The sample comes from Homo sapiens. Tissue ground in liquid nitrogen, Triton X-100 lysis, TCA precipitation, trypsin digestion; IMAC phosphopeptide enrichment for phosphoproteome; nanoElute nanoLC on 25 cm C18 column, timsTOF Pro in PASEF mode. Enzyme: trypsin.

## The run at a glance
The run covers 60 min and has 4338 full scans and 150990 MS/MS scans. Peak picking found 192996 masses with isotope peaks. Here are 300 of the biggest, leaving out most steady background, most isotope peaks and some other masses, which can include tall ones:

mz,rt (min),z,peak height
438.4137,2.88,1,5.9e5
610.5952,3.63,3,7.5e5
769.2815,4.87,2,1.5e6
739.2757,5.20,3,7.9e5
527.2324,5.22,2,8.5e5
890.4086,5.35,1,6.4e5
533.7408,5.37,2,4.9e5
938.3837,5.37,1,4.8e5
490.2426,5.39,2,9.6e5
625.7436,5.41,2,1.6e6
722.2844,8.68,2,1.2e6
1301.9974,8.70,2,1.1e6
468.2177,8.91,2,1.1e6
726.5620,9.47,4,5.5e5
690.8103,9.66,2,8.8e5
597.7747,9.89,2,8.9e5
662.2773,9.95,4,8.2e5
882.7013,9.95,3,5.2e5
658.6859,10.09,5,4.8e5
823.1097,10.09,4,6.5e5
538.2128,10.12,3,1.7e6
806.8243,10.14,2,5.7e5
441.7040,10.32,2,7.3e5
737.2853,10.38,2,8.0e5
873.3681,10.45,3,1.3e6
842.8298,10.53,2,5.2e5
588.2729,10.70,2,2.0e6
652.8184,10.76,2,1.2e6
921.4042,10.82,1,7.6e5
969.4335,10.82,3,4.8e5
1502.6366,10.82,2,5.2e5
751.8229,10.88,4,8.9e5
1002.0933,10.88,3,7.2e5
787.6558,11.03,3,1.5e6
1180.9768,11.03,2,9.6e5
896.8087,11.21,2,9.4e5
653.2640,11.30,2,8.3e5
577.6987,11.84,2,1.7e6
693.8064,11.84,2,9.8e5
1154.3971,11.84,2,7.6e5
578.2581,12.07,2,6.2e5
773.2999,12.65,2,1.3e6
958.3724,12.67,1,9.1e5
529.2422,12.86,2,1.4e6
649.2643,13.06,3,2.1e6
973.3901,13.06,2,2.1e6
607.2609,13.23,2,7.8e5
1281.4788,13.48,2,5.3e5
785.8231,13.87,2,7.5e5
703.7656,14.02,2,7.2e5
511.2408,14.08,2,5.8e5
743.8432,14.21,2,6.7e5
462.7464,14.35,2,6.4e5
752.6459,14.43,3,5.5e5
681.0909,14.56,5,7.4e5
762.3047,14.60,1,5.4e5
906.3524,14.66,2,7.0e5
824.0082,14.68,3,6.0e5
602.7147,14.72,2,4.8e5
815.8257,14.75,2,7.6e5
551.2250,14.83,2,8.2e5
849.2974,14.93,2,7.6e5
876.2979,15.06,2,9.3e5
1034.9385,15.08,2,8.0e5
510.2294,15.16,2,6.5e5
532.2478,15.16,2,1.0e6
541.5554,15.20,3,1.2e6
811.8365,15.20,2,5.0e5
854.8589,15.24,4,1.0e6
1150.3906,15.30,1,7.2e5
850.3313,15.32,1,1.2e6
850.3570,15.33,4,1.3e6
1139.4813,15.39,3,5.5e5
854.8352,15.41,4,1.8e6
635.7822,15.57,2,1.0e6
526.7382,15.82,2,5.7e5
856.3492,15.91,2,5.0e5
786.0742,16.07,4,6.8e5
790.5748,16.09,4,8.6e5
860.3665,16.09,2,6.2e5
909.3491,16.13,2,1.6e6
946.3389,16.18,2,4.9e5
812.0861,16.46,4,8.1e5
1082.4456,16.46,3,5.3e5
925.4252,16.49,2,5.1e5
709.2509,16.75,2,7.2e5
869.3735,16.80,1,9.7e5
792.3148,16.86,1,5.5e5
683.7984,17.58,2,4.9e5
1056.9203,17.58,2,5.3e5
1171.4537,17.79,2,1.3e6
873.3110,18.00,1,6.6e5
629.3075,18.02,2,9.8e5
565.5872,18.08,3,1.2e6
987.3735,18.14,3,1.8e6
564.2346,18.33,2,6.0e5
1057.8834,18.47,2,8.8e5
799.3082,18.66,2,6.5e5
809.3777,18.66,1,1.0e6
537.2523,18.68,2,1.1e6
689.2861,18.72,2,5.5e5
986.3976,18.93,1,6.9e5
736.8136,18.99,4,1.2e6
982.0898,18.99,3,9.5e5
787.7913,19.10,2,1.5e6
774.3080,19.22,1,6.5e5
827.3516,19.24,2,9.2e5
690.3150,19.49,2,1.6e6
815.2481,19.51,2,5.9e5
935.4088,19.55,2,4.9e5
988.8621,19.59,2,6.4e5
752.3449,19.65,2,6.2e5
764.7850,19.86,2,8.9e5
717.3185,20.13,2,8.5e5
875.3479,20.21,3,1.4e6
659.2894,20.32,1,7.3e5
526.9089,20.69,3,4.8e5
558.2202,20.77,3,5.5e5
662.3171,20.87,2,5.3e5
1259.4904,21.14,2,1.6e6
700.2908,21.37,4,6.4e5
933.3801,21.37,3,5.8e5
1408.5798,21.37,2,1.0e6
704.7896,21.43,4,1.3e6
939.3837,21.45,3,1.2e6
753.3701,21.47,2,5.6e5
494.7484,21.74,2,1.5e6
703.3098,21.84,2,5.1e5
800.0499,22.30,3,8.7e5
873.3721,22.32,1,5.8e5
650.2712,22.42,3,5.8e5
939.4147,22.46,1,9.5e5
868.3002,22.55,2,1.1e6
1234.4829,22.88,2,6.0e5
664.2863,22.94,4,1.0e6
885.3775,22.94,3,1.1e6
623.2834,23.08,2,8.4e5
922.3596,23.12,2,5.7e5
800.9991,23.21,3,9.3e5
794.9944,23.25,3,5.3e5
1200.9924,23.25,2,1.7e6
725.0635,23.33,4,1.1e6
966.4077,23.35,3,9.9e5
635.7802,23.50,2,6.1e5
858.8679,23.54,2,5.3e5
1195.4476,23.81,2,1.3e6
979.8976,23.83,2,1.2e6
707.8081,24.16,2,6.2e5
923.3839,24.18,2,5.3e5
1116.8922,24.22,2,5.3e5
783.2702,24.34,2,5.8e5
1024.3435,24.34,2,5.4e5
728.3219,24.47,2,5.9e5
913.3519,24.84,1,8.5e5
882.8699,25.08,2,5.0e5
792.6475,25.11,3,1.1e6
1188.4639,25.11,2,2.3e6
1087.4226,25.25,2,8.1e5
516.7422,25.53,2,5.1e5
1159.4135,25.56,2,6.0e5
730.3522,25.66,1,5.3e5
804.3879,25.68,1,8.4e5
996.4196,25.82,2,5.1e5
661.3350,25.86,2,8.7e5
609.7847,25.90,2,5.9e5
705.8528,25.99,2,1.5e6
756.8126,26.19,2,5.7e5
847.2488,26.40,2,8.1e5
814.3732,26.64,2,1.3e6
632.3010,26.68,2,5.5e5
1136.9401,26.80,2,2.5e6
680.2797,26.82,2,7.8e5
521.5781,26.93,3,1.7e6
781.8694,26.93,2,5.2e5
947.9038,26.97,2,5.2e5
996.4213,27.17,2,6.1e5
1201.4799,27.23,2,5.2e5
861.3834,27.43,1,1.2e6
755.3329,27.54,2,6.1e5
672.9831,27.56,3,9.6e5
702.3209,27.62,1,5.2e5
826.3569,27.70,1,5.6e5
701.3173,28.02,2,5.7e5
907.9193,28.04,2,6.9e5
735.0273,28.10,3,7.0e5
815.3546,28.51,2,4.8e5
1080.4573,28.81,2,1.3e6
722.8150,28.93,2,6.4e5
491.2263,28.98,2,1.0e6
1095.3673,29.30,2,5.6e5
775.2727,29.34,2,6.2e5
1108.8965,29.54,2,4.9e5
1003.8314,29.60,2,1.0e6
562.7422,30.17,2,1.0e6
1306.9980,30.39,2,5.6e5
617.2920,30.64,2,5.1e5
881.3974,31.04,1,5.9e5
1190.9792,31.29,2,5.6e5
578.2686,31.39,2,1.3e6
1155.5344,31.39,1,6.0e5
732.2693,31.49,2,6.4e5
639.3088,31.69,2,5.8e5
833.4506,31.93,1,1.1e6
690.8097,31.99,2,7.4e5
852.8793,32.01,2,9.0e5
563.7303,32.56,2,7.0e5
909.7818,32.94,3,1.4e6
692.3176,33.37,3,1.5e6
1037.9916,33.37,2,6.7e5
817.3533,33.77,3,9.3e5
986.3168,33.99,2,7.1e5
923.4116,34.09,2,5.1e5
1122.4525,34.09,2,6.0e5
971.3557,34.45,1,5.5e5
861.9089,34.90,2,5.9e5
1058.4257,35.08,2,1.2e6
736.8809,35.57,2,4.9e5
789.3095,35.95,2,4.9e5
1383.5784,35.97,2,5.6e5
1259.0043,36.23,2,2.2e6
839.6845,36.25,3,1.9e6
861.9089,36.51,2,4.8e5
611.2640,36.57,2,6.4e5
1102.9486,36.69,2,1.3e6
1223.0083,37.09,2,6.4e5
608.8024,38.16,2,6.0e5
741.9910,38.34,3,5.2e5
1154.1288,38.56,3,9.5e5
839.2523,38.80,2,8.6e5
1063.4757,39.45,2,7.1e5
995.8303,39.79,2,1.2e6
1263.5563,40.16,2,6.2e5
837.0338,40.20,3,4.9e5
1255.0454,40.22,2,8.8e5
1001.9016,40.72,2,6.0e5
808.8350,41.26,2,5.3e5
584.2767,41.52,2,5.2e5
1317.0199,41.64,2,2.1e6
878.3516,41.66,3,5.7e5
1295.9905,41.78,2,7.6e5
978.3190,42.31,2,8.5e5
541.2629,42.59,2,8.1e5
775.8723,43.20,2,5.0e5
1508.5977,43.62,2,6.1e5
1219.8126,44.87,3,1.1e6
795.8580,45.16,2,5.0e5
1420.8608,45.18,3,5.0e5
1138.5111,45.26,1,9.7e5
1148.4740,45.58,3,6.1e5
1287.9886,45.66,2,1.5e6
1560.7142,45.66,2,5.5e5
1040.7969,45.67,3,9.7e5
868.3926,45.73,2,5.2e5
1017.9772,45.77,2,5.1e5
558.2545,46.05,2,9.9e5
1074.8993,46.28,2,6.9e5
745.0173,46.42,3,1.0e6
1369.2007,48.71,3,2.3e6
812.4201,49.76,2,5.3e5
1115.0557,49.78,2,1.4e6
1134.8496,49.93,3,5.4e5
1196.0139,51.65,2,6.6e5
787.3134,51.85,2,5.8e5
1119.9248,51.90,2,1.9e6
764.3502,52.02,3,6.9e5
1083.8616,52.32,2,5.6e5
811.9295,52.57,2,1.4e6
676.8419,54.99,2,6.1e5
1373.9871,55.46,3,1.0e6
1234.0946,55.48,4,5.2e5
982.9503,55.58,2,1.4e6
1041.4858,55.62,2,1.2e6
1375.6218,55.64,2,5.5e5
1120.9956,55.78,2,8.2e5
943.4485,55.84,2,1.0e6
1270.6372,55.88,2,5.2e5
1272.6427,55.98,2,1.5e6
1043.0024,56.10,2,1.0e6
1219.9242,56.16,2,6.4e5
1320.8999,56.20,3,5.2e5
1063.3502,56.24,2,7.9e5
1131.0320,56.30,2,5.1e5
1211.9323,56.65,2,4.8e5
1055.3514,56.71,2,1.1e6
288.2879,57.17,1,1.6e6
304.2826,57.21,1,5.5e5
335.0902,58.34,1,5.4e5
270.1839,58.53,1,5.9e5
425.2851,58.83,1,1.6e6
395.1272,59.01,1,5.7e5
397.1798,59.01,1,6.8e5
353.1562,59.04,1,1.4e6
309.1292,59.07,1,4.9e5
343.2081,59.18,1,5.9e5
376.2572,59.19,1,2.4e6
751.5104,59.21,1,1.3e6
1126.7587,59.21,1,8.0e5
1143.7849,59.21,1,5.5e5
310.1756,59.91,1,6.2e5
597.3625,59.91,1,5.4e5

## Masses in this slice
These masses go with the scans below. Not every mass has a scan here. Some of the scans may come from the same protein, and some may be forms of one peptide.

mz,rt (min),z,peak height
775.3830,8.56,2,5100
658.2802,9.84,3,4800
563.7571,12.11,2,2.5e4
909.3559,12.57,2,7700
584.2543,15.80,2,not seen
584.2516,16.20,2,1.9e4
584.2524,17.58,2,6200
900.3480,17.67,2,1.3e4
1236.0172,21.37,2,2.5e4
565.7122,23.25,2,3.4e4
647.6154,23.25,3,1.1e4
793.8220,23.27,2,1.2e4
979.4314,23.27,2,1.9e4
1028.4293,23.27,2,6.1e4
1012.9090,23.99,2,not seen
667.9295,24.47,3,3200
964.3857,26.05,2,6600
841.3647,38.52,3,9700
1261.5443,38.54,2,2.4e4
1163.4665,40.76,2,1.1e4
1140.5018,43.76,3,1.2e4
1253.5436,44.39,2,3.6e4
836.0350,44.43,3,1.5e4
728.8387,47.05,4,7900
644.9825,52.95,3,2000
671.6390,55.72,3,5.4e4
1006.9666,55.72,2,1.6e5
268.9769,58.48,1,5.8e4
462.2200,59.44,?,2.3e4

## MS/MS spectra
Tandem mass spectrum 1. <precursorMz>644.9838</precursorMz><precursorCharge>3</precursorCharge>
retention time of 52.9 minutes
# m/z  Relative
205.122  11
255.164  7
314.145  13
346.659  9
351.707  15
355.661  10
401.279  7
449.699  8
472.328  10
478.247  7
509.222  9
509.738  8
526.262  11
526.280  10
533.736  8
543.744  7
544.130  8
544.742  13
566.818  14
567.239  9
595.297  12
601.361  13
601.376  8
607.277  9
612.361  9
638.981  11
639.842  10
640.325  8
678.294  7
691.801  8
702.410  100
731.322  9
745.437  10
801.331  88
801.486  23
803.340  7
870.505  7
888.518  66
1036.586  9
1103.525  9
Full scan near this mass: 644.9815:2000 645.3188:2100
Fragment annotation: 472.33 [y4]; 601.36 [y5 +E]; 702.41 [y6 +T]; 351.71 [y6++]; 801.49 [y7 +V]; 888.52 [y8 +S]; 566.82 [y10++ +PF]; 526.28 [b5]; 801.33 [b7 +C[+57.0215]D]; 449.70 [b8++ +P]; 731.32 [b13++]; 870.51 [y8-H2O]; 607.28 [b11-H2O++]; 638.98 [precursor-H2O+++]
Interpretation: RPSANC[+57.0215]DPFSVTEALIR
Conf.: 0.99
Next best: none found

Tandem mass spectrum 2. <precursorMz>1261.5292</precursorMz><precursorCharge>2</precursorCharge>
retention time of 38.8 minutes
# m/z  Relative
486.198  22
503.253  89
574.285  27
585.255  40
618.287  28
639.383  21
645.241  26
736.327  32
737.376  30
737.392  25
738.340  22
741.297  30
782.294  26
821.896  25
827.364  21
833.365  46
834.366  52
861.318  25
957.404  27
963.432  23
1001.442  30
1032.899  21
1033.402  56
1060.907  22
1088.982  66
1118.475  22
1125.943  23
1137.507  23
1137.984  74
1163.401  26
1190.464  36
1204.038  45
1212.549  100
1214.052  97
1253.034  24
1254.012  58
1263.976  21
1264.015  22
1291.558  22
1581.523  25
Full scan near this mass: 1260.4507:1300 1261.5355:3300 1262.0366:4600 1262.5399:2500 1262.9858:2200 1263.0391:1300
Fragment annotation: 503.25 [y4]; 618.29 [y5 +D]; 834.37 [b7]; 1212.55 [precursor-H3PO4++]; 1253.03 [precursor-NH3++]
Interpretation: TFPLAHS[+79.9663]PQAEC[+57.0215]EDQLDAQER
Conf.: 0.40
Next best: T[+79.9663]FPLAHSPQAEC[+57.0215]EDQLDAQER (0.15)
Localization is not certain.

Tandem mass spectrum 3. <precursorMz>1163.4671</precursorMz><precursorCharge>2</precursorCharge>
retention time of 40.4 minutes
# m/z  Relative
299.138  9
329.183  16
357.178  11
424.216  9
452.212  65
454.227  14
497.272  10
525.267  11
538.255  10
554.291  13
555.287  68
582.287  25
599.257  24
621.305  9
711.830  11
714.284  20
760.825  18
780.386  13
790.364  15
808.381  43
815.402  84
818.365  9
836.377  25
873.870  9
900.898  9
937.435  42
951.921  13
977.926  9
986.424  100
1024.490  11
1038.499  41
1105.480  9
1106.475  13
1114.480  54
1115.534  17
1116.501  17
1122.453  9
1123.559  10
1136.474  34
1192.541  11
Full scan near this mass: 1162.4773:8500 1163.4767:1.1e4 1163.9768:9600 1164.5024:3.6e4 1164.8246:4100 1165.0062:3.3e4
Fragment annotation: 599.26 [y4]; 714.28 [y5 +D]; 1122.45 [y8 +S[+79.9663]LK]; 1024.49 [y8-H3PO4]; 1123.56 [y9-H3PO4]; 900.90 [y16-H3PO4++]; 299.14 [a2]; 1114.48 [precursor-H3PO4++]
Interpretation: YYTSASGDEMVS[+79.9663]LKDYC[+57.0215]TR
Conf.: 0.90
Next best: none found

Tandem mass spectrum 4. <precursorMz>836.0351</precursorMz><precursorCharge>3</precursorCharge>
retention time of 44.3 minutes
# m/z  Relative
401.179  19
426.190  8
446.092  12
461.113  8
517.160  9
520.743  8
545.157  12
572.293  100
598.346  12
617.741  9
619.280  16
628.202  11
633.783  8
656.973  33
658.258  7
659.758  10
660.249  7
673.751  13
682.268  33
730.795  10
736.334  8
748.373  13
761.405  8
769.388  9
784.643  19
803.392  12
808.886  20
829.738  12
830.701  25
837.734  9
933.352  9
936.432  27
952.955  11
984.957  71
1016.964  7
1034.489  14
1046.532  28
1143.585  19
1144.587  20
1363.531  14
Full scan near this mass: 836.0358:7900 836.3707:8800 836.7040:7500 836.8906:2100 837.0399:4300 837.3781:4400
Fragment annotation: 598.35 [y6]; 1046.53 [y10]; 1143.59 [y11 +P]; 572.29 [y11++]; 628.20 [b5]; 1363.53 [b13]; 803.39 [precursor-H3PO4+++]; 1144.59 [y11 M+1]
Interpretation: EPGY[+79.9663]TPPGAGNQNPPGMYPVTGPK
Conf.: 0.50
Next best: EPGYT[+79.9663]PPGAGNQNPPGMYPVTGPK (0.10)
Localization is not certain.

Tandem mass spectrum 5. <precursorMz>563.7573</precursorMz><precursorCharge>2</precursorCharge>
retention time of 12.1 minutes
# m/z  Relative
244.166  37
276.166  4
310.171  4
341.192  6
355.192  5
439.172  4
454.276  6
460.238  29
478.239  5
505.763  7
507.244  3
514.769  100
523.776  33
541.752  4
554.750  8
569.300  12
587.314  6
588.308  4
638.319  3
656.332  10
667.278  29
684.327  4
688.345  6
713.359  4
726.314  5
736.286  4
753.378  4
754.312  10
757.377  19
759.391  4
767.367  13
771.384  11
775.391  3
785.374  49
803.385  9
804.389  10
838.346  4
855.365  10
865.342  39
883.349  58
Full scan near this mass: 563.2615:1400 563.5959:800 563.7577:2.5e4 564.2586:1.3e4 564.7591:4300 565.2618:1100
Fragment annotation: 244.17 [y2 +PK]; 460.24 [y4 +SE]; 688.35 [y6 +LD]; 439.17 [b3 +TRT[+79.9663]]; 667.28 [b5 +LD]; 754.31 [b6 +S]; 883.35 [b7 +E]; 355.19 [y3-H2O]; 771.38 [y7-H3PO4]; 341.19 [b3-H3PO4]; 454.28 [b4-H3PO4]; 569.30 [b5-H3PO4]; 656.33 [b6-H3PO4]; 785.37 [b7-H3PO4]; 865.34 [b7-H2O]; 726.31 [a6]; 514.77 [precursor-H3PO4++]; 554.75 [precursor-H2O++]
Interpretation: TRT[+79.9663]LDSEPK
Conf.: 0.80
Next best: T[+79.9663]RTLDSEPK (0.15)
Localization is not certain.

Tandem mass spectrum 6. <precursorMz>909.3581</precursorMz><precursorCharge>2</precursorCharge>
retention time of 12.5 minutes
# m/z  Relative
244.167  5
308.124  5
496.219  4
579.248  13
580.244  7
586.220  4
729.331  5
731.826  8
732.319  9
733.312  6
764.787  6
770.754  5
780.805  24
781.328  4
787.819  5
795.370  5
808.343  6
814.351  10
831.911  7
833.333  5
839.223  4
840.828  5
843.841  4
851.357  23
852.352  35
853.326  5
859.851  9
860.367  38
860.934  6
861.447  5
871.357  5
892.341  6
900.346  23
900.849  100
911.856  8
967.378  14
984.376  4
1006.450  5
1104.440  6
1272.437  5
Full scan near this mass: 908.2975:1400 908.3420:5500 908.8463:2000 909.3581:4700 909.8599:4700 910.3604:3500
Fragment annotation: no assignments
Interpretation: no peptide assigned

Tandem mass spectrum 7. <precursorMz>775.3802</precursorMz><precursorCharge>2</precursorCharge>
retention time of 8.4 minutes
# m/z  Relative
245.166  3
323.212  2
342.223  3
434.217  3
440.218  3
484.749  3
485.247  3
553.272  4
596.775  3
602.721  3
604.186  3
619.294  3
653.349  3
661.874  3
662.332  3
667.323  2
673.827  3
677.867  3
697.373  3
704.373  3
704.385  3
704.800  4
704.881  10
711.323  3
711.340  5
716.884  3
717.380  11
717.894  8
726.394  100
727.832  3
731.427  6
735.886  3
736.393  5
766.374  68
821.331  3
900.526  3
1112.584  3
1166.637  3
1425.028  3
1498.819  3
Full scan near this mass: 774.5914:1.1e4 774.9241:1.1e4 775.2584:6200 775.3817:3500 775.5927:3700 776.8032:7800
Fragment annotation: 731.43 [y6]; 1166.64 [y11-H3PO4]; 661.87 [y12-H3PO4++]; 553.27 [b5-H3PO4]; 596.78 [b10-NH3++]; 653.35 [b12-H3PO4++]; 726.39 [precursor-H3PO4++]; 766.37 [precursor-H2O++]
Interpretation: ERPTS[+79.9663]PAPHRPPK
Conf.: 0.75
Next best: ERPT[+79.9663]SPAPHRPPK (0.15)
Localization is not certain.

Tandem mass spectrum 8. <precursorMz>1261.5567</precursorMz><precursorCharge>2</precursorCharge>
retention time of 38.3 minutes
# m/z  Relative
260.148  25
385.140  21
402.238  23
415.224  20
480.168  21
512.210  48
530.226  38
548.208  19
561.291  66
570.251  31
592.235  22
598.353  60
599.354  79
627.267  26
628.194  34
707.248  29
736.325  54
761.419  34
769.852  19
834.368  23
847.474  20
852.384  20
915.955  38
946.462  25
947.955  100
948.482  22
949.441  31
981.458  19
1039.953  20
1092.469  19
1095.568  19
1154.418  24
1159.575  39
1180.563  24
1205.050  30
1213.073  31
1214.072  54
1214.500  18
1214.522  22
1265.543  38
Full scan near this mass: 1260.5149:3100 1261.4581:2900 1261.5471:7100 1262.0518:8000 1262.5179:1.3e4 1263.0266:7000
Fragment annotation: 402.24 [y4]; 598.35 [y6 +PV]; 761.42 [y7 +Y]; 1159.58 [y11]; 947.96 [y19++]; 628.19 [b5]; 915.96 [y19-CH4SO++]; 530.23 [b5-H3PO4]; 627.27 [b6-H3PO4]; 707.25 [b6-H2O]; 852.38 [b9-H3PO4]; 1265.54 [b13-H3PO4]
Interpretation: EPGYT[+79.9663]PPGAGNQNPPGM[+15.9949]YPVTGPK
Conf.: 0.90
Next best: none found

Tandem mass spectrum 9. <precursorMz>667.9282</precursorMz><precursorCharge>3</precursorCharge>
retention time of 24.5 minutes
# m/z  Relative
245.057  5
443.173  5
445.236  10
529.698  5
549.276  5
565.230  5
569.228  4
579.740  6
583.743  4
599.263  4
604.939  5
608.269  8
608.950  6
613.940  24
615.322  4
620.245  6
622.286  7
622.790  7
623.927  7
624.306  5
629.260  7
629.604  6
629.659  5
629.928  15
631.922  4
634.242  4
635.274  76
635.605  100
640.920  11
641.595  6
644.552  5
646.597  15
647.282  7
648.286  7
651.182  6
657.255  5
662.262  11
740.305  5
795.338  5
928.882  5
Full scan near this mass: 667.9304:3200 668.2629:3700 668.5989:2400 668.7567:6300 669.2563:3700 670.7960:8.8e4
Fragment annotation: 445.24 [y4]; 622.29 [y11-H3PO4++]; 245.06 [b2-NH3]; 635.27 [precursor-H3PO4+++]; 646.60 [precursor-CH4SO+++]; 662.26 [precursor-NH3+++]; 622.79 [y11-H3PO4++ M+1]; 635.61 [precursor-H3PO4+++ M+1]
Interpretation: M[+15.9949]NDFHIS[+79.9663]DDEEKNPSK
Conf.: 0.40
Next best: M[+15.9949]NDFHISDDEEKNPS[+79.9663]K (0.20)
Localization is not certain.

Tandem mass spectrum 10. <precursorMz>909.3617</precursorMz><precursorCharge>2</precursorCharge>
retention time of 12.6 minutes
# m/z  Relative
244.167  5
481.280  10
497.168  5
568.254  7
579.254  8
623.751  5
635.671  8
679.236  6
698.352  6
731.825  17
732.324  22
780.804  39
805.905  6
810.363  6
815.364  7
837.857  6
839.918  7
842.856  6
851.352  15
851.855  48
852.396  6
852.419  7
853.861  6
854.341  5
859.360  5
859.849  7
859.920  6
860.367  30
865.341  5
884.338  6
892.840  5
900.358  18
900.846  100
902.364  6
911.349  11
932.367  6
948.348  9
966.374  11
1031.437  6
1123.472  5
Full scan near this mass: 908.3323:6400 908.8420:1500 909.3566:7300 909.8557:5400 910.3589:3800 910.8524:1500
Fragment annotation: no assignments
Interpretation: no confident match

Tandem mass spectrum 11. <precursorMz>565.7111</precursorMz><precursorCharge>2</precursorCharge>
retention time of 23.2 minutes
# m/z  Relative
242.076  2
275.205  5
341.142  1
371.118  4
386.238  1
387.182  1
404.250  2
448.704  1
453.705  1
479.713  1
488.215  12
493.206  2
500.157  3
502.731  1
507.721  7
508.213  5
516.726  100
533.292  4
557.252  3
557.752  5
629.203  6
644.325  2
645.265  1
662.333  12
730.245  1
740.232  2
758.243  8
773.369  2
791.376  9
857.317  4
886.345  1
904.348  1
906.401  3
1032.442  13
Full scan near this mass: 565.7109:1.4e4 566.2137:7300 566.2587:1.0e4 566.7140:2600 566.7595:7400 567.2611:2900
Fragment annotation: 275.21 [y2 +KK]; 404.25 [y3 +E]; 533.29 [y4 +E]; 662.33 [y5 +E]; 791.38 [y6 +E]; 906.40 [y7 +D]; 453.71 [y7++]; 386.24 [y3-H2O]; 644.33 [y5-H2O]; 773.37 [y6-H2O]; 387.18 [y6-H2O++]; 488.22 [y8-H3PO4++]; 242.08 [b3-H3PO4]; 371.12 [b4-H3PO4]; 500.16 [b5-H3PO4]; 629.20 [b6-H3PO4]; 758.24 [b7-H3PO4]; 886.35 [b8-H3PO4]; 516.73 [precursor-H3PO4++]
Interpretation: GS[+79.9663]DEEEEKK
Conf.: 0.99
Next best: none found

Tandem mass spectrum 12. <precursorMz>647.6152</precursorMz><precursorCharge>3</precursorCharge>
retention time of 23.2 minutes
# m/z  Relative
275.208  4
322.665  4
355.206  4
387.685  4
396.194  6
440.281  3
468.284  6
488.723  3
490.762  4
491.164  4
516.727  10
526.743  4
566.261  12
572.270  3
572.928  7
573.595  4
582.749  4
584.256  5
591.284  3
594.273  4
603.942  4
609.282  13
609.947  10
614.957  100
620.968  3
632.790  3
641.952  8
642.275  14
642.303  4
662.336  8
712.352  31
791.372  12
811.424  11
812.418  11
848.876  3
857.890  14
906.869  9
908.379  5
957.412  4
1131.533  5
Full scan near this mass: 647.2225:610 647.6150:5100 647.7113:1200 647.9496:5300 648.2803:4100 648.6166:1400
Against scan 11, this peptide measures about 810.42 Da heavier. The two peak together, so the shorter may have broken off the longer in the ion source. Shared peaks include that scan's y2, y5 and y6.
Fragment annotation: 275.21 [y2 +KK]; 662.34 [y5 +EEE]; 791.37 [y6 +E]; 396.19 [y6++]; 906.87 [y15++]; 468.28 [b4]; 712.35 [b6 +ED]; 811.42 [b7 +V]; 322.67 [y5-H2O++]; 387.69 [y6-NH3++]; 516.73 [y9-H3PO4++]; 1131.53 [y10-H3PO4]; 566.26 [y10-H3PO4++]; 857.89 [y15-H3PO4++]; 526.74 [b10-H3PO4++]; 848.88 [b15-H3PO4++]; 614.96 [precursor-H3PO4+++]; 641.95 [precursor-NH3+++]; 584.26 [internal-PEIED]
Interpretation: KPEIEDVGS[+79.9663]DEEEEKK
Conf.: 0.99
Next best: none found

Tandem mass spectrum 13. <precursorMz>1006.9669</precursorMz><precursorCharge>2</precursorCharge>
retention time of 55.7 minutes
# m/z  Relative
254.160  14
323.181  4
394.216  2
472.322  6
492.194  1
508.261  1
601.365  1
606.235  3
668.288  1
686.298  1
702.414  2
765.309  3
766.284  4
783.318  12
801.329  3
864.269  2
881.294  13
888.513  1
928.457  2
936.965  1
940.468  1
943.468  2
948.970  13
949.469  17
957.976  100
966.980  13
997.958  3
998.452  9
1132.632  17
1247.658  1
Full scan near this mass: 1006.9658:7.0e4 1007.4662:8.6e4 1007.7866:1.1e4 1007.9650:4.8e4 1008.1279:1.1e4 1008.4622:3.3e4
Compared with scan 1, this peptide measures about 79.99 Da heavier. Recurring here: that scan's y4, y5, y6 and y8.
Fragment annotation: 472.32 [y4]; 601.37 [y5 +E]; 702.41 [y6 +T]; 888.51 [y8 +SV]; 1132.63 [y10 +PF]; 1247.66 [y11 +D]; 254.16 [b2 +RP]; 492.19 [b4 +S[+79.9663]A]; 606.24 [b5 +N]; 881.29 [b7 +C[+57.0215]D]; 323.18 [b3-H3PO4]; 394.22 [b4-H3PO4]; 508.26 [b5-H3PO4]; 668.29 [b6-H3PO4]; 783.32 [b7-H3PO4]; 864.27 [b7-NH3]; 957.98 [precursor-H3PO4++]; 997.96 [precursor-H2O++]; 998.45 [precursor-NH3++]
Interpretation: RPS[+79.9663]ANC[+57.0215]DPFSVTEALIR
Conf.: 0.99
Next best: none found

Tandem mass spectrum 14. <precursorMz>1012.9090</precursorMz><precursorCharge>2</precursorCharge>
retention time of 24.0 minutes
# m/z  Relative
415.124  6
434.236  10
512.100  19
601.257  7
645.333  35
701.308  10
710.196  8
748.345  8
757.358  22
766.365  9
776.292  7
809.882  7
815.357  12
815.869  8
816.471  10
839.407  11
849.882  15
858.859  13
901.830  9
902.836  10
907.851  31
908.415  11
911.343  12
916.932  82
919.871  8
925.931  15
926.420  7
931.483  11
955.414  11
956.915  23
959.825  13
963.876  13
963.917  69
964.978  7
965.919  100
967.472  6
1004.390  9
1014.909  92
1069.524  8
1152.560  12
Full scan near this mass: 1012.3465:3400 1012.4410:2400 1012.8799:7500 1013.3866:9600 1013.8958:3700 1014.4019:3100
Fragment annotation: 434.24 [y3 +TWK]; 645.33 [y5 +PN]; 839.41 [y7 +GH]; 967.47 [y8 +Q]; 1152.56 [y10 +GQ]; 757.36 [y13++ +PTY]; 512.10 [b4]; 710.20 [b6 +PT]; 748.35 [y13-H2O++]; 963.92 [precursor-H3PO4++]; 1004.39 [precursor-NH3++]
Interpretation: NDS[+79.9663]DPTYGQQGHPNTWK
Conf.: 0.90
Next best: none found

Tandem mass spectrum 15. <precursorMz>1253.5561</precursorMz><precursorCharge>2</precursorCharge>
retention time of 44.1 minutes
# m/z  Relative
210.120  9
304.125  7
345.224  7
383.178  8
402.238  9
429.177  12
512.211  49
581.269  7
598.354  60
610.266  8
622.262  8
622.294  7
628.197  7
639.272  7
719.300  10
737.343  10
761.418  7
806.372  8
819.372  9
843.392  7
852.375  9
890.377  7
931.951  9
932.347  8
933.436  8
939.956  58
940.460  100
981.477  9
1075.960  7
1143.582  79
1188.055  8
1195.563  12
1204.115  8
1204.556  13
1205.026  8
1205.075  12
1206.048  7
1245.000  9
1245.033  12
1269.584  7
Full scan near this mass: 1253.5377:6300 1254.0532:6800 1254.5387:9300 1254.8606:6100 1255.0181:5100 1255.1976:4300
Relative to scan 8, the neutral mass is about 16.00 Da lighter. The peaks in common include that scan's b5, y4, y6 and y7. Shifted by that mass, divided by the ion's charge: that scan's y11 to 1143.58, y19++ to 939.96.
Fragment annotation: 402.24 [y4]; 598.35 [y6 +PV]; 761.42 [y7 +Y]; 1143.58 [y11]; 939.96 [y19++]; 628.20 [b5]; 981.48 [y20-H3PO4++]; 429.18 [b4-H2O]; 852.38 [b9-H3PO4]; 932.35 [b9-H2O]; 1204.56 [precursor-H3PO4++]; 1245.03 [precursor-NH3++]; 940.46 [y19++ M+1]
Interpretation: EPGYT[+79.9663]PPGAGNQNPPGMYPVTGPK
Conf.: 0.90
Next best: none found

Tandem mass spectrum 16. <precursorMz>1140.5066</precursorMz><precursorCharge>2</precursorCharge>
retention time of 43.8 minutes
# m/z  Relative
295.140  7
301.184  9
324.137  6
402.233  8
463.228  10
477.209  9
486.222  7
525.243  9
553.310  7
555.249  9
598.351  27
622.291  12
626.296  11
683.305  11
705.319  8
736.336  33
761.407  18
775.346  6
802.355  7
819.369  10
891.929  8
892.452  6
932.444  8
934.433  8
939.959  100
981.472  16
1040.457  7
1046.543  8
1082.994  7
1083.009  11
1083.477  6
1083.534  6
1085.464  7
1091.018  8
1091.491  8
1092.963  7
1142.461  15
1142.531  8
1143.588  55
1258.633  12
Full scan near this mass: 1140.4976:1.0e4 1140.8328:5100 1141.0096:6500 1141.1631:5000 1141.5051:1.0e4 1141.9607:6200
Compared with scan 15, the neutral mass is about 226.10 Da lighter. The peaks in common include that scan's y4, y6, y7, y11 and y19++.
Fragment annotation: 301.18 [y3 +GPK]; 402.23 [y4 +T]; 598.35 [y6 +PV]; 761.41 [y7 +Y]; 892.45 [y8 +M]; 1046.54 [y10 +PG]; 1143.59 [y11 +P]; 939.96 [y19++]; 932.44 [y9-NH3]; 981.47 [y20-H3PO4++]; 555.25 [b6-H3PO4]; 626.30 [b7-H3PO4]; 683.31 [b8-H3PO4]
Interpretation: GYT[+79.9663]PPGAGNQNPPGMYPVTGPK
Conf.: 0.98
Next best: none found

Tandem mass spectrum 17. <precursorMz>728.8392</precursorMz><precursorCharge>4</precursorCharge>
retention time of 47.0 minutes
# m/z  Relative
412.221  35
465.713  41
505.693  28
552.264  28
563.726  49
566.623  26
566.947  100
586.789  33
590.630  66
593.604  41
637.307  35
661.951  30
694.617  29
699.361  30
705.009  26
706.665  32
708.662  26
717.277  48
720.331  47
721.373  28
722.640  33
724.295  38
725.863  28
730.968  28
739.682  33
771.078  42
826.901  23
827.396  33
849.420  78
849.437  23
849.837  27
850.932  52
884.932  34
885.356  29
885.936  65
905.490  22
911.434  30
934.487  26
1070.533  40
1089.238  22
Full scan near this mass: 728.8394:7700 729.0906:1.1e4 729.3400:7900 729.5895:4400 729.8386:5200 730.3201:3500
Fragment annotation: 849.44 [y14++]; 566.62 [y14+++]; 934.49 [y16++ +VA]; 717.28 [b7]
Interpretation: GGHS[+79.9663]GQLGPSSVAPSFRPEDELEHLTK
Conf.: 0.35
Next best: GGHSGQLGPSS[+79.9663]VAPSFRPEDELEHLTK (0.10); GGHSGQLGPS[+79.9663]SVAPSFRPEDELEHLTK (0.10)
Localization is not certain.

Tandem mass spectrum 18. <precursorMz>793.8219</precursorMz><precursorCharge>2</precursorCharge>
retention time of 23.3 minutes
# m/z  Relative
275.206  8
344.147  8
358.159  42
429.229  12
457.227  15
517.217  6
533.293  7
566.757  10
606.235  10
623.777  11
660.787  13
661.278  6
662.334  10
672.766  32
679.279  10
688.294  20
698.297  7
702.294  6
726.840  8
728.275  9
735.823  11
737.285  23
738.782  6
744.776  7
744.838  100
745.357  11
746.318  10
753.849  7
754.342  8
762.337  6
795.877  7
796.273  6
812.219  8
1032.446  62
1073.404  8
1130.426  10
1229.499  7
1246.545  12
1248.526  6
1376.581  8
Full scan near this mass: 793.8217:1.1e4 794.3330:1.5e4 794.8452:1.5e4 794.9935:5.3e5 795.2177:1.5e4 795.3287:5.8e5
Against scan 12, this peptide measures about 354.19 Da lighter. The two peak together, so the shorter may have broken off the longer in the ion source. Recurring here: that scan's y2 and y5. Shifted by that mass: that scan's b6 to 358.16 (b3 here), b7 to 457.23 (b4 here).
Fragment annotation: 275.21 [y2 +KK]; 533.29 [y4 +EE]; 662.33 [y5 +E]; 1073.40 [y8 +S[+79.9663]DE]; 1130.43 [y9 +G]; 1229.50 [y10 +V]; 672.77 [y11++ +D]; 737.29 [y12++ +E]; 358.16 [b3 +IED]; 457.23 [b4 +V]; 796.27 [b7 +GS[+79.9663]D]; 1032.45 [y9-H3PO4]; 606.24 [y10-H2O++]; 1246.55 [y11-H3PO4]; 623.78 [y11-H3PO4++]; 688.29 [y12-H3PO4++]; 728.28 [y12-H2O++]; 698.30 [b7-H3PO4]; 744.84 [precursor-H3PO4++]; 344.15 [internal-EDV]
Interpretation: IEDVGS[+79.9663]DEEEEKK
Conf.: 0.99
Next best: none found

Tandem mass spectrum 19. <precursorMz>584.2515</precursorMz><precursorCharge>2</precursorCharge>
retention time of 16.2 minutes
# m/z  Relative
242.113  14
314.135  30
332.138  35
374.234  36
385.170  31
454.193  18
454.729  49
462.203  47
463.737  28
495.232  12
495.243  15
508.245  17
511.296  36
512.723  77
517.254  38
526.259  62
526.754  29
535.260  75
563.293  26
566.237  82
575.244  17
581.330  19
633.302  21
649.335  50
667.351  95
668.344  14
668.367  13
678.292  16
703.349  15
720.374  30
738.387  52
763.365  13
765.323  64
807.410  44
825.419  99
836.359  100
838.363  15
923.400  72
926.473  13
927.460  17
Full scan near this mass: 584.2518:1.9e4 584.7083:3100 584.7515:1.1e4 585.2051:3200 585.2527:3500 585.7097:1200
Fragment annotation: 374.23 [y3 +LNK]; 511.30 [y4 +H]; 678.29 [y5 +S[+79.9663]]; 765.32 [y6 +S]; 836.36 [y7 +A]; 923.40 [y8 +S]; 462.20 [y8++]; 512.72 [y9++ +T]; 667.35 [y6-H3PO4]; 738.39 [y7-H3PO4]; 825.42 [y8-H3PO4]; 463.74 [y9-H3PO4++]; 314.14 [b3-H2O]; 385.17 [b4-H2O]; 535.26 [precursor-H3PO4++]; 575.24 [precursor-H2O++]
Interpretation: [+42.0106]-TTSASS[+79.9663]HLNK
Conf.: 0.98
Next best: none found

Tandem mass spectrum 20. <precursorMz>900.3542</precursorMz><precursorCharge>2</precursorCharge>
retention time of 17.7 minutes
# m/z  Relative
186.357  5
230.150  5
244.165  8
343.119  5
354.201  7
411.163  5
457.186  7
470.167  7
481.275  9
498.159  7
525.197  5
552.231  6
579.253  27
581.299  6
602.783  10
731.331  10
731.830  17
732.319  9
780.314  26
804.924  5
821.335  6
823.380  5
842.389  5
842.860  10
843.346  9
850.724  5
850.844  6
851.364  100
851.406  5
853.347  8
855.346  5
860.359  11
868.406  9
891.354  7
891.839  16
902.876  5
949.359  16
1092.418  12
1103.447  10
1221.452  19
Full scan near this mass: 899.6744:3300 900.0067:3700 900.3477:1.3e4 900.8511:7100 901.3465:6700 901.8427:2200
Fragment annotation: 244.17 [y2 +PK]; 411.16 [y3 +S[+79.9663]]; 579.25 [y5 +PA]; 1103.45 [y10]; 552.23 [y10++]; 780.31 [y14++]; 498.16 [b4]; 1092.42 [b10]; 1221.45 [b11 +E]; 481.28 [y5-H3PO4]; 868.41 [y9-H3PO4]; 949.36 [y9-NH3]; 602.78 [y12-H3PO4++]; 731.33 [y14-H3PO4++]; 470.17 [a4]; 851.36 [precursor-H3PO4++]; 891.35 [precursor-H2O++]; 891.84 [precursor-NH3++]; 457.19 [internal-PC[+57.0215]AQ]; 731.83 [y14-H3PO4++ M+1]
Interpretation: [-17.0265]-QEPC[+57.0215]AQHNGSEPAS[+79.9663]PK
Conf.: 0.99
Next best: none found

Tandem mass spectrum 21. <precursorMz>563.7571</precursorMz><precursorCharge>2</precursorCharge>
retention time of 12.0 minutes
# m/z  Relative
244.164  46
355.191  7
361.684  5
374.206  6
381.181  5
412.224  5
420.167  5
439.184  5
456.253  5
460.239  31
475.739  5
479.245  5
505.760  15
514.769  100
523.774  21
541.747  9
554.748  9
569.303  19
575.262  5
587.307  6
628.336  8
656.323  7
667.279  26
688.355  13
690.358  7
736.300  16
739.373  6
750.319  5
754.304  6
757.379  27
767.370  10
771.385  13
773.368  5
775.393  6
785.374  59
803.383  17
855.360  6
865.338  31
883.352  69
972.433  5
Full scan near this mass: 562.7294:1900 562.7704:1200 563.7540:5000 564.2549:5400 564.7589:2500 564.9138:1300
Fragment annotation: 244.16 [y2 +PK]; 460.24 [y4 +SE]; 575.26 [y5 +D]; 688.36 [y6 +L]; 667.28 [b5]; 754.30 [b6 +S]; 883.35 [b7 +E]; 355.19 [y3-H2O]; 771.39 [y7-H3PO4]; 569.30 [b5-H3PO4]; 656.32 [b6-H3PO4]; 736.30 [b6-H2O]; 785.37 [b7-H3PO4]; 865.34 [b7-H2O]; 855.36 [a7]; 514.77 [precursor-H3PO4++]; 554.75 [precursor-H2O++]
Interpretation: TRT[+79.9663]LDSEPK
Conf.: 0.75
Next best: T[+79.9663]RTLDSEPK (0.20)
Localization is not certain.

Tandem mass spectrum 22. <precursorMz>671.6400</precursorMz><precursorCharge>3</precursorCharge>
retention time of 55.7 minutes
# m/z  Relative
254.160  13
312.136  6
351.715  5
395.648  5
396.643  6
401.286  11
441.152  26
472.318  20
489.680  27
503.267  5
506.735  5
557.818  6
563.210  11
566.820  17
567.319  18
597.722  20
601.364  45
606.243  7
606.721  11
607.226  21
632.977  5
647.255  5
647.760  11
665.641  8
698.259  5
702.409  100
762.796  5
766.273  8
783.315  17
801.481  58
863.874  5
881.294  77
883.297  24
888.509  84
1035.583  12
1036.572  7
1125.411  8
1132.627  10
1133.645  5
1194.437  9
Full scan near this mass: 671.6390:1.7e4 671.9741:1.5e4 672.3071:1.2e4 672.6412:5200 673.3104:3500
Same neutral mass as scan 13, at another charge and at about the same time. The peaks in common include scan 13's b2, b5, b7, y4, y5, y6, y8 and y10.
Fragment annotation: 401.29 [y3 +LIR]; 472.32 [y4 +A]; 601.36 [y5 +E]; 702.41 [y6 +T]; 351.72 [y6++]; 801.48 [y7 +V]; 888.51 [y8 +S]; 1035.58 [y9 +F]; 1132.63 [y10 +P]; 566.82 [y10++]; 254.16 [b2 +RP]; 606.24 [b5 +S[+79.9663]AN]; 766.27 [b6 +C[+57.0215]]; 881.29 [b7 +D]; 441.15 [b7++]; 489.68 [b8++ +P]; 1125.41 [b9 +F]; 563.21 [b9++]; 606.72 [b10++ +S]; 557.82 [y10-H2O++]; 783.32 [b7-H3PO4]; 1194.44 [b10-H2O]; 597.72 [b10-H2O++]; 647.26 [b11-H2O++]; 647.76 [b11-NH3++]; 762.80 [b13-NH3++]; 665.64 [precursor-H2O+++]; 567.32 [y10++ M+1]
Interpretation: RPS[+79.9663]ANC[+57.0215]DPFSVTEALIR
Conf.: 0.99
Next best: none found

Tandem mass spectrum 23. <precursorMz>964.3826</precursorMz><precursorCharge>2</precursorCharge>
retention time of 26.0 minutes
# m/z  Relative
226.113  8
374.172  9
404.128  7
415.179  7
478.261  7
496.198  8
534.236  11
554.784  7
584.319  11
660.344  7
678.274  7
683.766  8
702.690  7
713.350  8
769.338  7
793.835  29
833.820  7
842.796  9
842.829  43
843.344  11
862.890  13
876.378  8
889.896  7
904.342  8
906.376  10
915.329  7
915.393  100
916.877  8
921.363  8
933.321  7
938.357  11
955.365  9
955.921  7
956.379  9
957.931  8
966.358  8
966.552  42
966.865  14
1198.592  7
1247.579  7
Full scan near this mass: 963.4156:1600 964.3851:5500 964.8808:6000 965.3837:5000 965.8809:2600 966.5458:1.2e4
Fragment annotation: 534.24 [y4]; 842.83 [y14++]; 904.34 [y8-H3PO4]; 793.84 [y14-H3PO4++]; 833.82 [y14-H2O++]; 915.39 [precursor-H3PO4++]; 955.37 [precursor-H2O++]
Interpretation: DKPEIEDVGS[+79.9663]DEEEEK
Conf.: 0.60
Next best: none found

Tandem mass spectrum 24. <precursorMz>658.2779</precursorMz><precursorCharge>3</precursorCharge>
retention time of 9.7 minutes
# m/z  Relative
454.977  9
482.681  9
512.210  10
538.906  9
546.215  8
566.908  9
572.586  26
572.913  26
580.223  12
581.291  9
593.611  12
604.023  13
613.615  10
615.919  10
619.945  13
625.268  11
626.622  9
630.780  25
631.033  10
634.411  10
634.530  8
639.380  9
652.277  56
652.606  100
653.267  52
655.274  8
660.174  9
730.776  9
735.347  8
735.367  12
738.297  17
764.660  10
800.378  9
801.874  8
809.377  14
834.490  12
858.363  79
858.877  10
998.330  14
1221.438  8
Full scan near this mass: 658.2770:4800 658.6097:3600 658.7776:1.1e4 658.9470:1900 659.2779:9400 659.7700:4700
Fragment annotation: 735.35 [y6]; 858.36 [y15++]; 572.59 [y15+++]; 581.29 [y11-H3PO4++]; 809.38 [y15-H3PO4++]; 546.22 [b10-H2O++]; 1221.44 [b11-NH3]; 738.30 [b14-H3PO4++]; 652.28 [precursor-H2O+++]; 652.61 [precursor-NH3+++]
Interpretation: QEPC[+57.0215]AQHNGSEPAS[+79.9663]PKR
Conf.: 0.85
Next best: QEPC[+57.0215]AQHNGS[+79.9663]EPASPKR (0.05)
Localization is not certain.

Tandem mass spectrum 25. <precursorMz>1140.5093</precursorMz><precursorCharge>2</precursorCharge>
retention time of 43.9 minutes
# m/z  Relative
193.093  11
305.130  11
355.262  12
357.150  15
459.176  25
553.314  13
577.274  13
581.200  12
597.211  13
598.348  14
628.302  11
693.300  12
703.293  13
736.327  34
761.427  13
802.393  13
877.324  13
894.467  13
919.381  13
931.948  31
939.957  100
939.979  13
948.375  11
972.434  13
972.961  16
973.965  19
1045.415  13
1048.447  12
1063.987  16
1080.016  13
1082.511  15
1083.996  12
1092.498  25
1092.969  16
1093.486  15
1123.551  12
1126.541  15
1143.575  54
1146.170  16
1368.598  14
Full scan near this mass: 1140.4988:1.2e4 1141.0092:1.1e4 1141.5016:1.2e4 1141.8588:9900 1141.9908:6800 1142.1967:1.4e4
Fragment annotation: 598.35 [y6]; 761.43 [y7 +Y]; 1143.58 [y11]; 939.96 [y19++]; 1126.54 [y11-NH3]; 877.32 [b9-H2O]; 357.15 [internal-NQN]
Interpretation: GY[+79.9663]TPPGAGNQNPPGMYPVTGPK
Conf.: 0.35
Next best: GYT[+79.9663]PPGAGNQNPPGMYPVTGPK (0.25)
Localization is not certain.

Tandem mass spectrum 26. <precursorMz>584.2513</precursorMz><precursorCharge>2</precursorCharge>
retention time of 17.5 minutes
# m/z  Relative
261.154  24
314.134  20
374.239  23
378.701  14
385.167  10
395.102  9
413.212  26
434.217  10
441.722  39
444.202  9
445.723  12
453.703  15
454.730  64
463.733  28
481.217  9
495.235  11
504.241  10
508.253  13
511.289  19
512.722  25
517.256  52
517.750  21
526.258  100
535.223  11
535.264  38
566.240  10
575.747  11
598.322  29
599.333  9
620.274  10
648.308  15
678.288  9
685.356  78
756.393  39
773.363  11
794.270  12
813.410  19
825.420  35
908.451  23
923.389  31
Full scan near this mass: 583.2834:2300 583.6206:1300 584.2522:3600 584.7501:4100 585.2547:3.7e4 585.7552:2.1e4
The same precursor as scan 19. A modification may sit on another residue here, which would move the fragments between the two sites. The peaks in common include that scan's y3, y4, y8 and y9++.
Fragment annotation: 261.15 [y2 +NK]; 374.24 [y3 +L]; 511.29 [y4 +H]; 598.32 [y5 +S]; 685.36 [y6 +S]; 756.39 [y7 +A]; 378.70 [y7++]; 923.39 [y8 +S[+79.9663]]; 512.72 [y9++ +T]; 794.27 [b7]; 825.42 [y8-H3PO4]; 413.21 [y8-H3PO4++]; 463.73 [y9-H3PO4++]; 314.13 [b3-H3PO4]; 385.17 [b4-H3PO4]; 535.26 [precursor-H3PO4++]; 575.75 [precursor-NH3++]
Interpretation: [+42.0106]-TTS[+79.9663]ASSHLNK
Conf.: 0.99
Next best: none found

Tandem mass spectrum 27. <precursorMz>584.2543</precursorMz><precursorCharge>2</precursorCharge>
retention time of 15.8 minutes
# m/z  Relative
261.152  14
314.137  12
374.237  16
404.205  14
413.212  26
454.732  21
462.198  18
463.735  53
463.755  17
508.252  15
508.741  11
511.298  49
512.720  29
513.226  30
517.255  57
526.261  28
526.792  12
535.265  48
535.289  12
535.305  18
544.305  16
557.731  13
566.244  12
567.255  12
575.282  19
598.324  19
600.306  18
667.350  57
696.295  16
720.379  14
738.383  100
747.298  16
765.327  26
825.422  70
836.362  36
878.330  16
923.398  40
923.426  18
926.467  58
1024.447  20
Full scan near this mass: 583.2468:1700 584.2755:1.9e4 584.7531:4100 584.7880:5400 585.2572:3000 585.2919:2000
Same precursor as scan 19 and at about the same time. A modification may sit on another residue here, which would move the fragments between the two sites. Shared peaks include that scan's y3, y4, y6, y7, y8, y8++ and y9++.
Fragment annotation: 261.15 [y2 +NK]; 374.24 [y3 +L]; 511.30 [y4 +H]; 598.32 [y5 +S]; 765.33 [y6 +S[+79.9663]]; 836.36 [y7 +A]; 923.40 [y8 +S]; 462.20 [y8++]; 1024.45 [y9 +T]; 512.72 [y9++]; 667.35 [y6-H3PO4]; 738.38 [y7-H3PO4]; 825.42 [y8-H3PO4]; 413.21 [y8-H3PO4++]; 926.47 [y9-H3PO4]; 463.74 [y9-H3PO4++]; 314.14 [b3-H2O]; 696.30 [b7-H3PO4]; 923.43 [b9-H3PO4]; 535.27 [precursor-H3PO4++]; 513.23 [y9++ M+1]
Interpretation: [+42.0106]-TTSAS[+79.9663]SHLNK
Conf.: 0.75
Next best: [+42.0106]-TTSASS[+79.9663]HLNK (0.25)
Localization is not certain.

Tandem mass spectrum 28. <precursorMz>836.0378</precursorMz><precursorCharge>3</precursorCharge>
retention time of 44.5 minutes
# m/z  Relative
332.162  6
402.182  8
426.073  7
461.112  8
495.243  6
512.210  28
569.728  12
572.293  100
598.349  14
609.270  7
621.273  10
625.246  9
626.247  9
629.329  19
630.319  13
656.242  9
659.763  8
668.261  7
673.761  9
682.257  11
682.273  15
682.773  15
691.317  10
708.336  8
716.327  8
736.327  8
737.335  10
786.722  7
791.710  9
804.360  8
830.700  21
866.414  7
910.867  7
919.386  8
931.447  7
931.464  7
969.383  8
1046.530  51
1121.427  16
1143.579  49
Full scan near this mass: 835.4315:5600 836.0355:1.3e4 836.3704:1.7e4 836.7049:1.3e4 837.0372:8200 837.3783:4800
Fragment annotation: 598.35 [y6]; 1046.53 [y10]; 1143.58 [y11 +P]; 572.29 [y11++]; 1121.43 [b11]; 931.46 [y9-H2O]; 931.45 [y19-NH3++]
Interpretation: EPGYT[+79.9663]PPGAGNQNPPGMYPVTGPK
Conf.: 0.40
Next best: EPGY[+79.9663]TPPGAGNQNPPGMYPVTGPK (0.20)
Localization is not certain.

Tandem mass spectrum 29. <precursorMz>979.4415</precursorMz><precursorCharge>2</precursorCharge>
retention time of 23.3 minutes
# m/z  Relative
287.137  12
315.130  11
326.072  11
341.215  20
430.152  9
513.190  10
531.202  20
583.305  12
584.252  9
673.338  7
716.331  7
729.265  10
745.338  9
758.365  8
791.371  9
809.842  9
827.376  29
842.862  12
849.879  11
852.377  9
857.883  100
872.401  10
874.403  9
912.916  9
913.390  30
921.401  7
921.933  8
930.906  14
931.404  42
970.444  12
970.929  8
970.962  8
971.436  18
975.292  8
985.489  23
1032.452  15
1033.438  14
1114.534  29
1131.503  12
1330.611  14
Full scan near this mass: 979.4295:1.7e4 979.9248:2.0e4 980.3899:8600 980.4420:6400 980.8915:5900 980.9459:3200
Fragment annotation: 791.37 [y6]; 1032.45 [y9 +GS[-18.0106]D]; 1131.50 [y10 +V]; 857.88 [y15++]; 921.93 [y16++ +K]; 583.31 [b5]; 827.38 [b7 +ED]; 584.25 [b11++]; 912.92 [y16-H2O++]; 970.44 [precursor-H2O++]; 970.93 [precursor-NH3++]; 971.44 [precursor-NH3++ M+1]
Interpretation: DKPEIEDVGS[-18.0106]DEEEEKK
Conf.: 0.30
Next best: DKPEIEDVGSD[-18.0106]EEEEKK (0.05)
Localization is not certain.

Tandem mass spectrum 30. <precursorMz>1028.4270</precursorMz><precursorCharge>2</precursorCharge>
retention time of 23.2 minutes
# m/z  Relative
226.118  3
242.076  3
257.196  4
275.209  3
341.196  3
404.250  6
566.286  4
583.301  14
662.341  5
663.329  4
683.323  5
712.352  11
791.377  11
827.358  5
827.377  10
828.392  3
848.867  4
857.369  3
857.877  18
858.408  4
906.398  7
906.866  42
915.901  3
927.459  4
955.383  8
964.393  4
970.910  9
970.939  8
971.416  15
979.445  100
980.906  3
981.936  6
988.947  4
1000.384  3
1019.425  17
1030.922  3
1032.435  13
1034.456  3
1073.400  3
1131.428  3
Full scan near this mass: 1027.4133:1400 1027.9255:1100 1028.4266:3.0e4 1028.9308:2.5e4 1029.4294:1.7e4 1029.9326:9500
Relative to scan 12, the neutral mass is about 115.02 Da heavier. The two peak together, so the shorter may have broken off the longer in the ion source. Shared peaks include that scan's y2, y5, y6 and y15++. Shifted by that mass: scan 12's b4 to 583.30 (b5 here), b6 to 827.38 (b7 here).
Fragment annotation: 275.21 [y2 +KK]; 404.25 [y3 +E]; 662.34 [y5 +EE]; 791.38 [y6 +E]; 906.40 [y7 +D]; 1073.40 [y8 +S[+79.9663]]; 906.87 [y15++]; 970.91 [y16++ +K]; 583.30 [b5]; 712.35 [b6 +E]; 827.38 [b7 +D]; 955.38 [b16++]; 257.20 [y2-H2O]; 1032.44 [y9-H3PO4]; 857.88 [y15-H3PO4++]; 226.12 [b2-H2O]; 566.29 [b5-NH3]; 979.45 [precursor-H3PO4++]; 1019.43 [precursor-H2O++]; 683.32 [internal-PEIEDV]; 971.42 [y16++ M+1]
Interpretation: DKPEIEDVGS[+79.9663]DEEEEKK
Conf.: 0.99
Next best: none found

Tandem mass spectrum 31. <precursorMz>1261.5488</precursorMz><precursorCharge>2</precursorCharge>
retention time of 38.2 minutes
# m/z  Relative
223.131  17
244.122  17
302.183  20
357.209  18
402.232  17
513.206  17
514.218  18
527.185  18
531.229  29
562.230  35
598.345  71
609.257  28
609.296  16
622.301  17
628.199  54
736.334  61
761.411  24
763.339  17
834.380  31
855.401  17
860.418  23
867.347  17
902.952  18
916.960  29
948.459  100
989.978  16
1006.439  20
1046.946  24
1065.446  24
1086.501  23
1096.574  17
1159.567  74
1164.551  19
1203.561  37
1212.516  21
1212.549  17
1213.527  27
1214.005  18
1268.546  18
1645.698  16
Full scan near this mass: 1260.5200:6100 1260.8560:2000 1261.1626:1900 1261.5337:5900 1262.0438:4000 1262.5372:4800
Fragment annotation: 402.23 [y4]; 598.35 [y6 +PV]; 761.41 [y7 +Y]; 1159.57 [y11]; 628.20 [b5]; 948.46 [y9-NH3]; 989.98 [y20-NH3++]; 1212.55 [precursor-H3PO4++]; 562.23 [internal-PPGM[+15.9949]Y]
Interpretation: EPGY[+79.9663]TPPGAGNQNPPGM[+15.9949]YPVTGPK
Conf.: 0.50
Next best: EPGYT[+79.9663]PPGAGNQNPPGM[+15.9949]YPVTGPK (0.10)
Localization is not certain.

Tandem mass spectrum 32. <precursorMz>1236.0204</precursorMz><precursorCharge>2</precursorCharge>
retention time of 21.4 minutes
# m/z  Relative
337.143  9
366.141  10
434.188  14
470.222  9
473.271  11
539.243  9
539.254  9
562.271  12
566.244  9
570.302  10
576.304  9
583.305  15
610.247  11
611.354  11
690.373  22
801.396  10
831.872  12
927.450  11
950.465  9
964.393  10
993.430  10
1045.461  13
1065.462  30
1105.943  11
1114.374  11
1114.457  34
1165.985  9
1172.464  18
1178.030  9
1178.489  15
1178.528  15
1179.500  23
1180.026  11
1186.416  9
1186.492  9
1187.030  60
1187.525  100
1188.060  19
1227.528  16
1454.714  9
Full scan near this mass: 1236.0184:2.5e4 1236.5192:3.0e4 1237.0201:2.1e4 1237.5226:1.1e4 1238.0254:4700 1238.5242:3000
Against scan 30, this peptide measures about 415.19 Da heavier. Shared peaks include that scan's b5. Moved by the same mass, divided by the ion's charge: that scan's y15++ to 1114.46 (y19++ here), y16++ to 1178.49 (y20++ here).
Fragment annotation: 434.19 [y4]; 562.27 [y5 +K]; 690.37 [y6 +K]; 1114.46 [y19++]; 1178.49 [y20++ +K]; 470.22 [b4]; 583.31 [b5 +I]; 801.40 [y7-H2O]; 1065.46 [y19-H3PO4++]; 1105.94 [y19-NH3++]; 1187.03 [precursor-H3PO4++]; 1187.53 [precursor-H3PO4++ M+1]
Interpretation: DKPEIEDVGS[+79.9663]DEEEEKKDGDK
Conf.: 0.90
Next best: none found

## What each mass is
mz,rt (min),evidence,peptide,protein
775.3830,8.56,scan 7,ERPTS[+79.9663]PAPHRPPK (site uncertain),SIRT6
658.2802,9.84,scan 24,QEPC[+57.0215]AQHNGSEPAS[+79.9663]PKR (site uncertain),SIRT6
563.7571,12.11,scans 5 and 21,TRT[+79.9663]LDSEPK (site uncertain),GLUL
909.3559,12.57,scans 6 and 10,no label,-
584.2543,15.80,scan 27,[+42.0106]-TTSAS[+79.9663]SHLNK (site uncertain),GLUL
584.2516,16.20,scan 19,[+42.0106]-TTSASS[+79.9663]HLNK,GLUL
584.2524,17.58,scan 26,[+42.0106]-TTS[+79.9663]ASSHLNK,GLUL
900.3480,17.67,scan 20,[-17.0265]-QEPC[+57.0215]AQHNGSEPAS[+79.9663]PK,SIRT6
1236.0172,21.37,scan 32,DKPEIEDVGS[+79.9663]DEEEEKKDGDK,HSP90AA1 (or a close relative)
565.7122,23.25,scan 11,GS[+79.9663]DEEEEKK,HSP90AA1 (or a close relative)
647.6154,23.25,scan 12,KPEIEDVGS[+79.9663]DEEEEKK,HSP90AA1 (or a close relative)
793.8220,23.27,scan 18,IEDVGS[+79.9663]DEEEEKK,HSP90AA1 (or a close relative)
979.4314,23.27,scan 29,DKPEIEDVGS[-18.0106]DEEEEKK (only a guess),"HSP90AA1 (or a close relative), if the peptide is right"
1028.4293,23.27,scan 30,DKPEIEDVGS[+79.9663]DEEEEKK,HSP90AA1 (or a close relative)
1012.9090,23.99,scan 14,NDS[+79.9663]DPTYGQQGHPNTWK,LPP
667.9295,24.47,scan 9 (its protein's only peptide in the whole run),M[+15.9949]NDFHIS[+79.9663]DDEEKNPSK (only a guess),"MAP9, if the peptide is right (rests on one peptide)"
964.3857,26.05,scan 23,DKPEIEDVGS[+79.9663]DEEEEK (uncertain),"HSP90AA1 (or a close relative), if the peptide is right"
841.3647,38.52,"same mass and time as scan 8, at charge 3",EPGYT[+79.9663]PPGAGNQNPPGM[+15.9949]YPVTGPK,LPP
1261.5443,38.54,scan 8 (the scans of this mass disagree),EPGYT[+79.9663]PPGAGNQNPPGM[+15.9949]YPVTGPK,LPP
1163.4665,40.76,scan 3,YYTSASGDEMVS[+79.9663]LKDYC[+57.0215]TR,HSP90AA1
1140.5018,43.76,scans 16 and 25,GYT[+79.9663]PPGAGNQNPPGMYPVTGPK,LPP
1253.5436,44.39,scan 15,EPGYT[+79.9663]PPGAGNQNPPGMYPVTGPK,LPP
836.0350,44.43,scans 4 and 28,EPGY[+79.9663]TPPGAGNQNPPGMYPVTGPK (only a guess),"LPP, if the peptide is right"
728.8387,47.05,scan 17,GGHS[+79.9663]GQLGPSSVAPSFRPEDELEHLTK (only a guess),"LPP, if the peptide is right"
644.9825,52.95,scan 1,RPSANC[+57.0215]DPFSVTEALIR,GLUL
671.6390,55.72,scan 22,RPS[+79.9663]ANC[+57.0215]DPFSVTEALIR,GLUL
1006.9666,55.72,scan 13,RPS[+79.9663]ANC[+57.0215]DPFSVTEALIR,GLUL
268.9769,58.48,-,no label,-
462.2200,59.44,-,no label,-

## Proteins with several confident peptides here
- Scans 1, 5, 13, 19, 21, 22, 26 and 27: 3 peptides of Glutamine synthetase (GLUL, P15104). These scans cover residues 2-11, 44-52 and 341-357 of its 373 residues.
- Scans 3, 11, 12, 18, 30 and 32: 6 peptides of Heat shock protein HSP 90-alpha (HSP90AA1, P07900). These scans cover residues 254-274 and 465-483 of its 732 residues. 5 of the peptides could also come from a close relative. Scans 23 and 29 may belong here too.
- Scans 7, 20 and 24: 3 peptides of NAD-dependent protein deacylase sirtuin-6 (SIRT6, Q8N6T7). These scans cover residues 317-346 of its 355 residues.
- Scans 8, 14, 15 and 16: 3 peptides of Lipoma-preferred partner (LPP, Q93052). These scans cover residues 311-327 and 329-352 of its 612 residues. Scans 4, 17, 25, 28 and 31 may belong here too.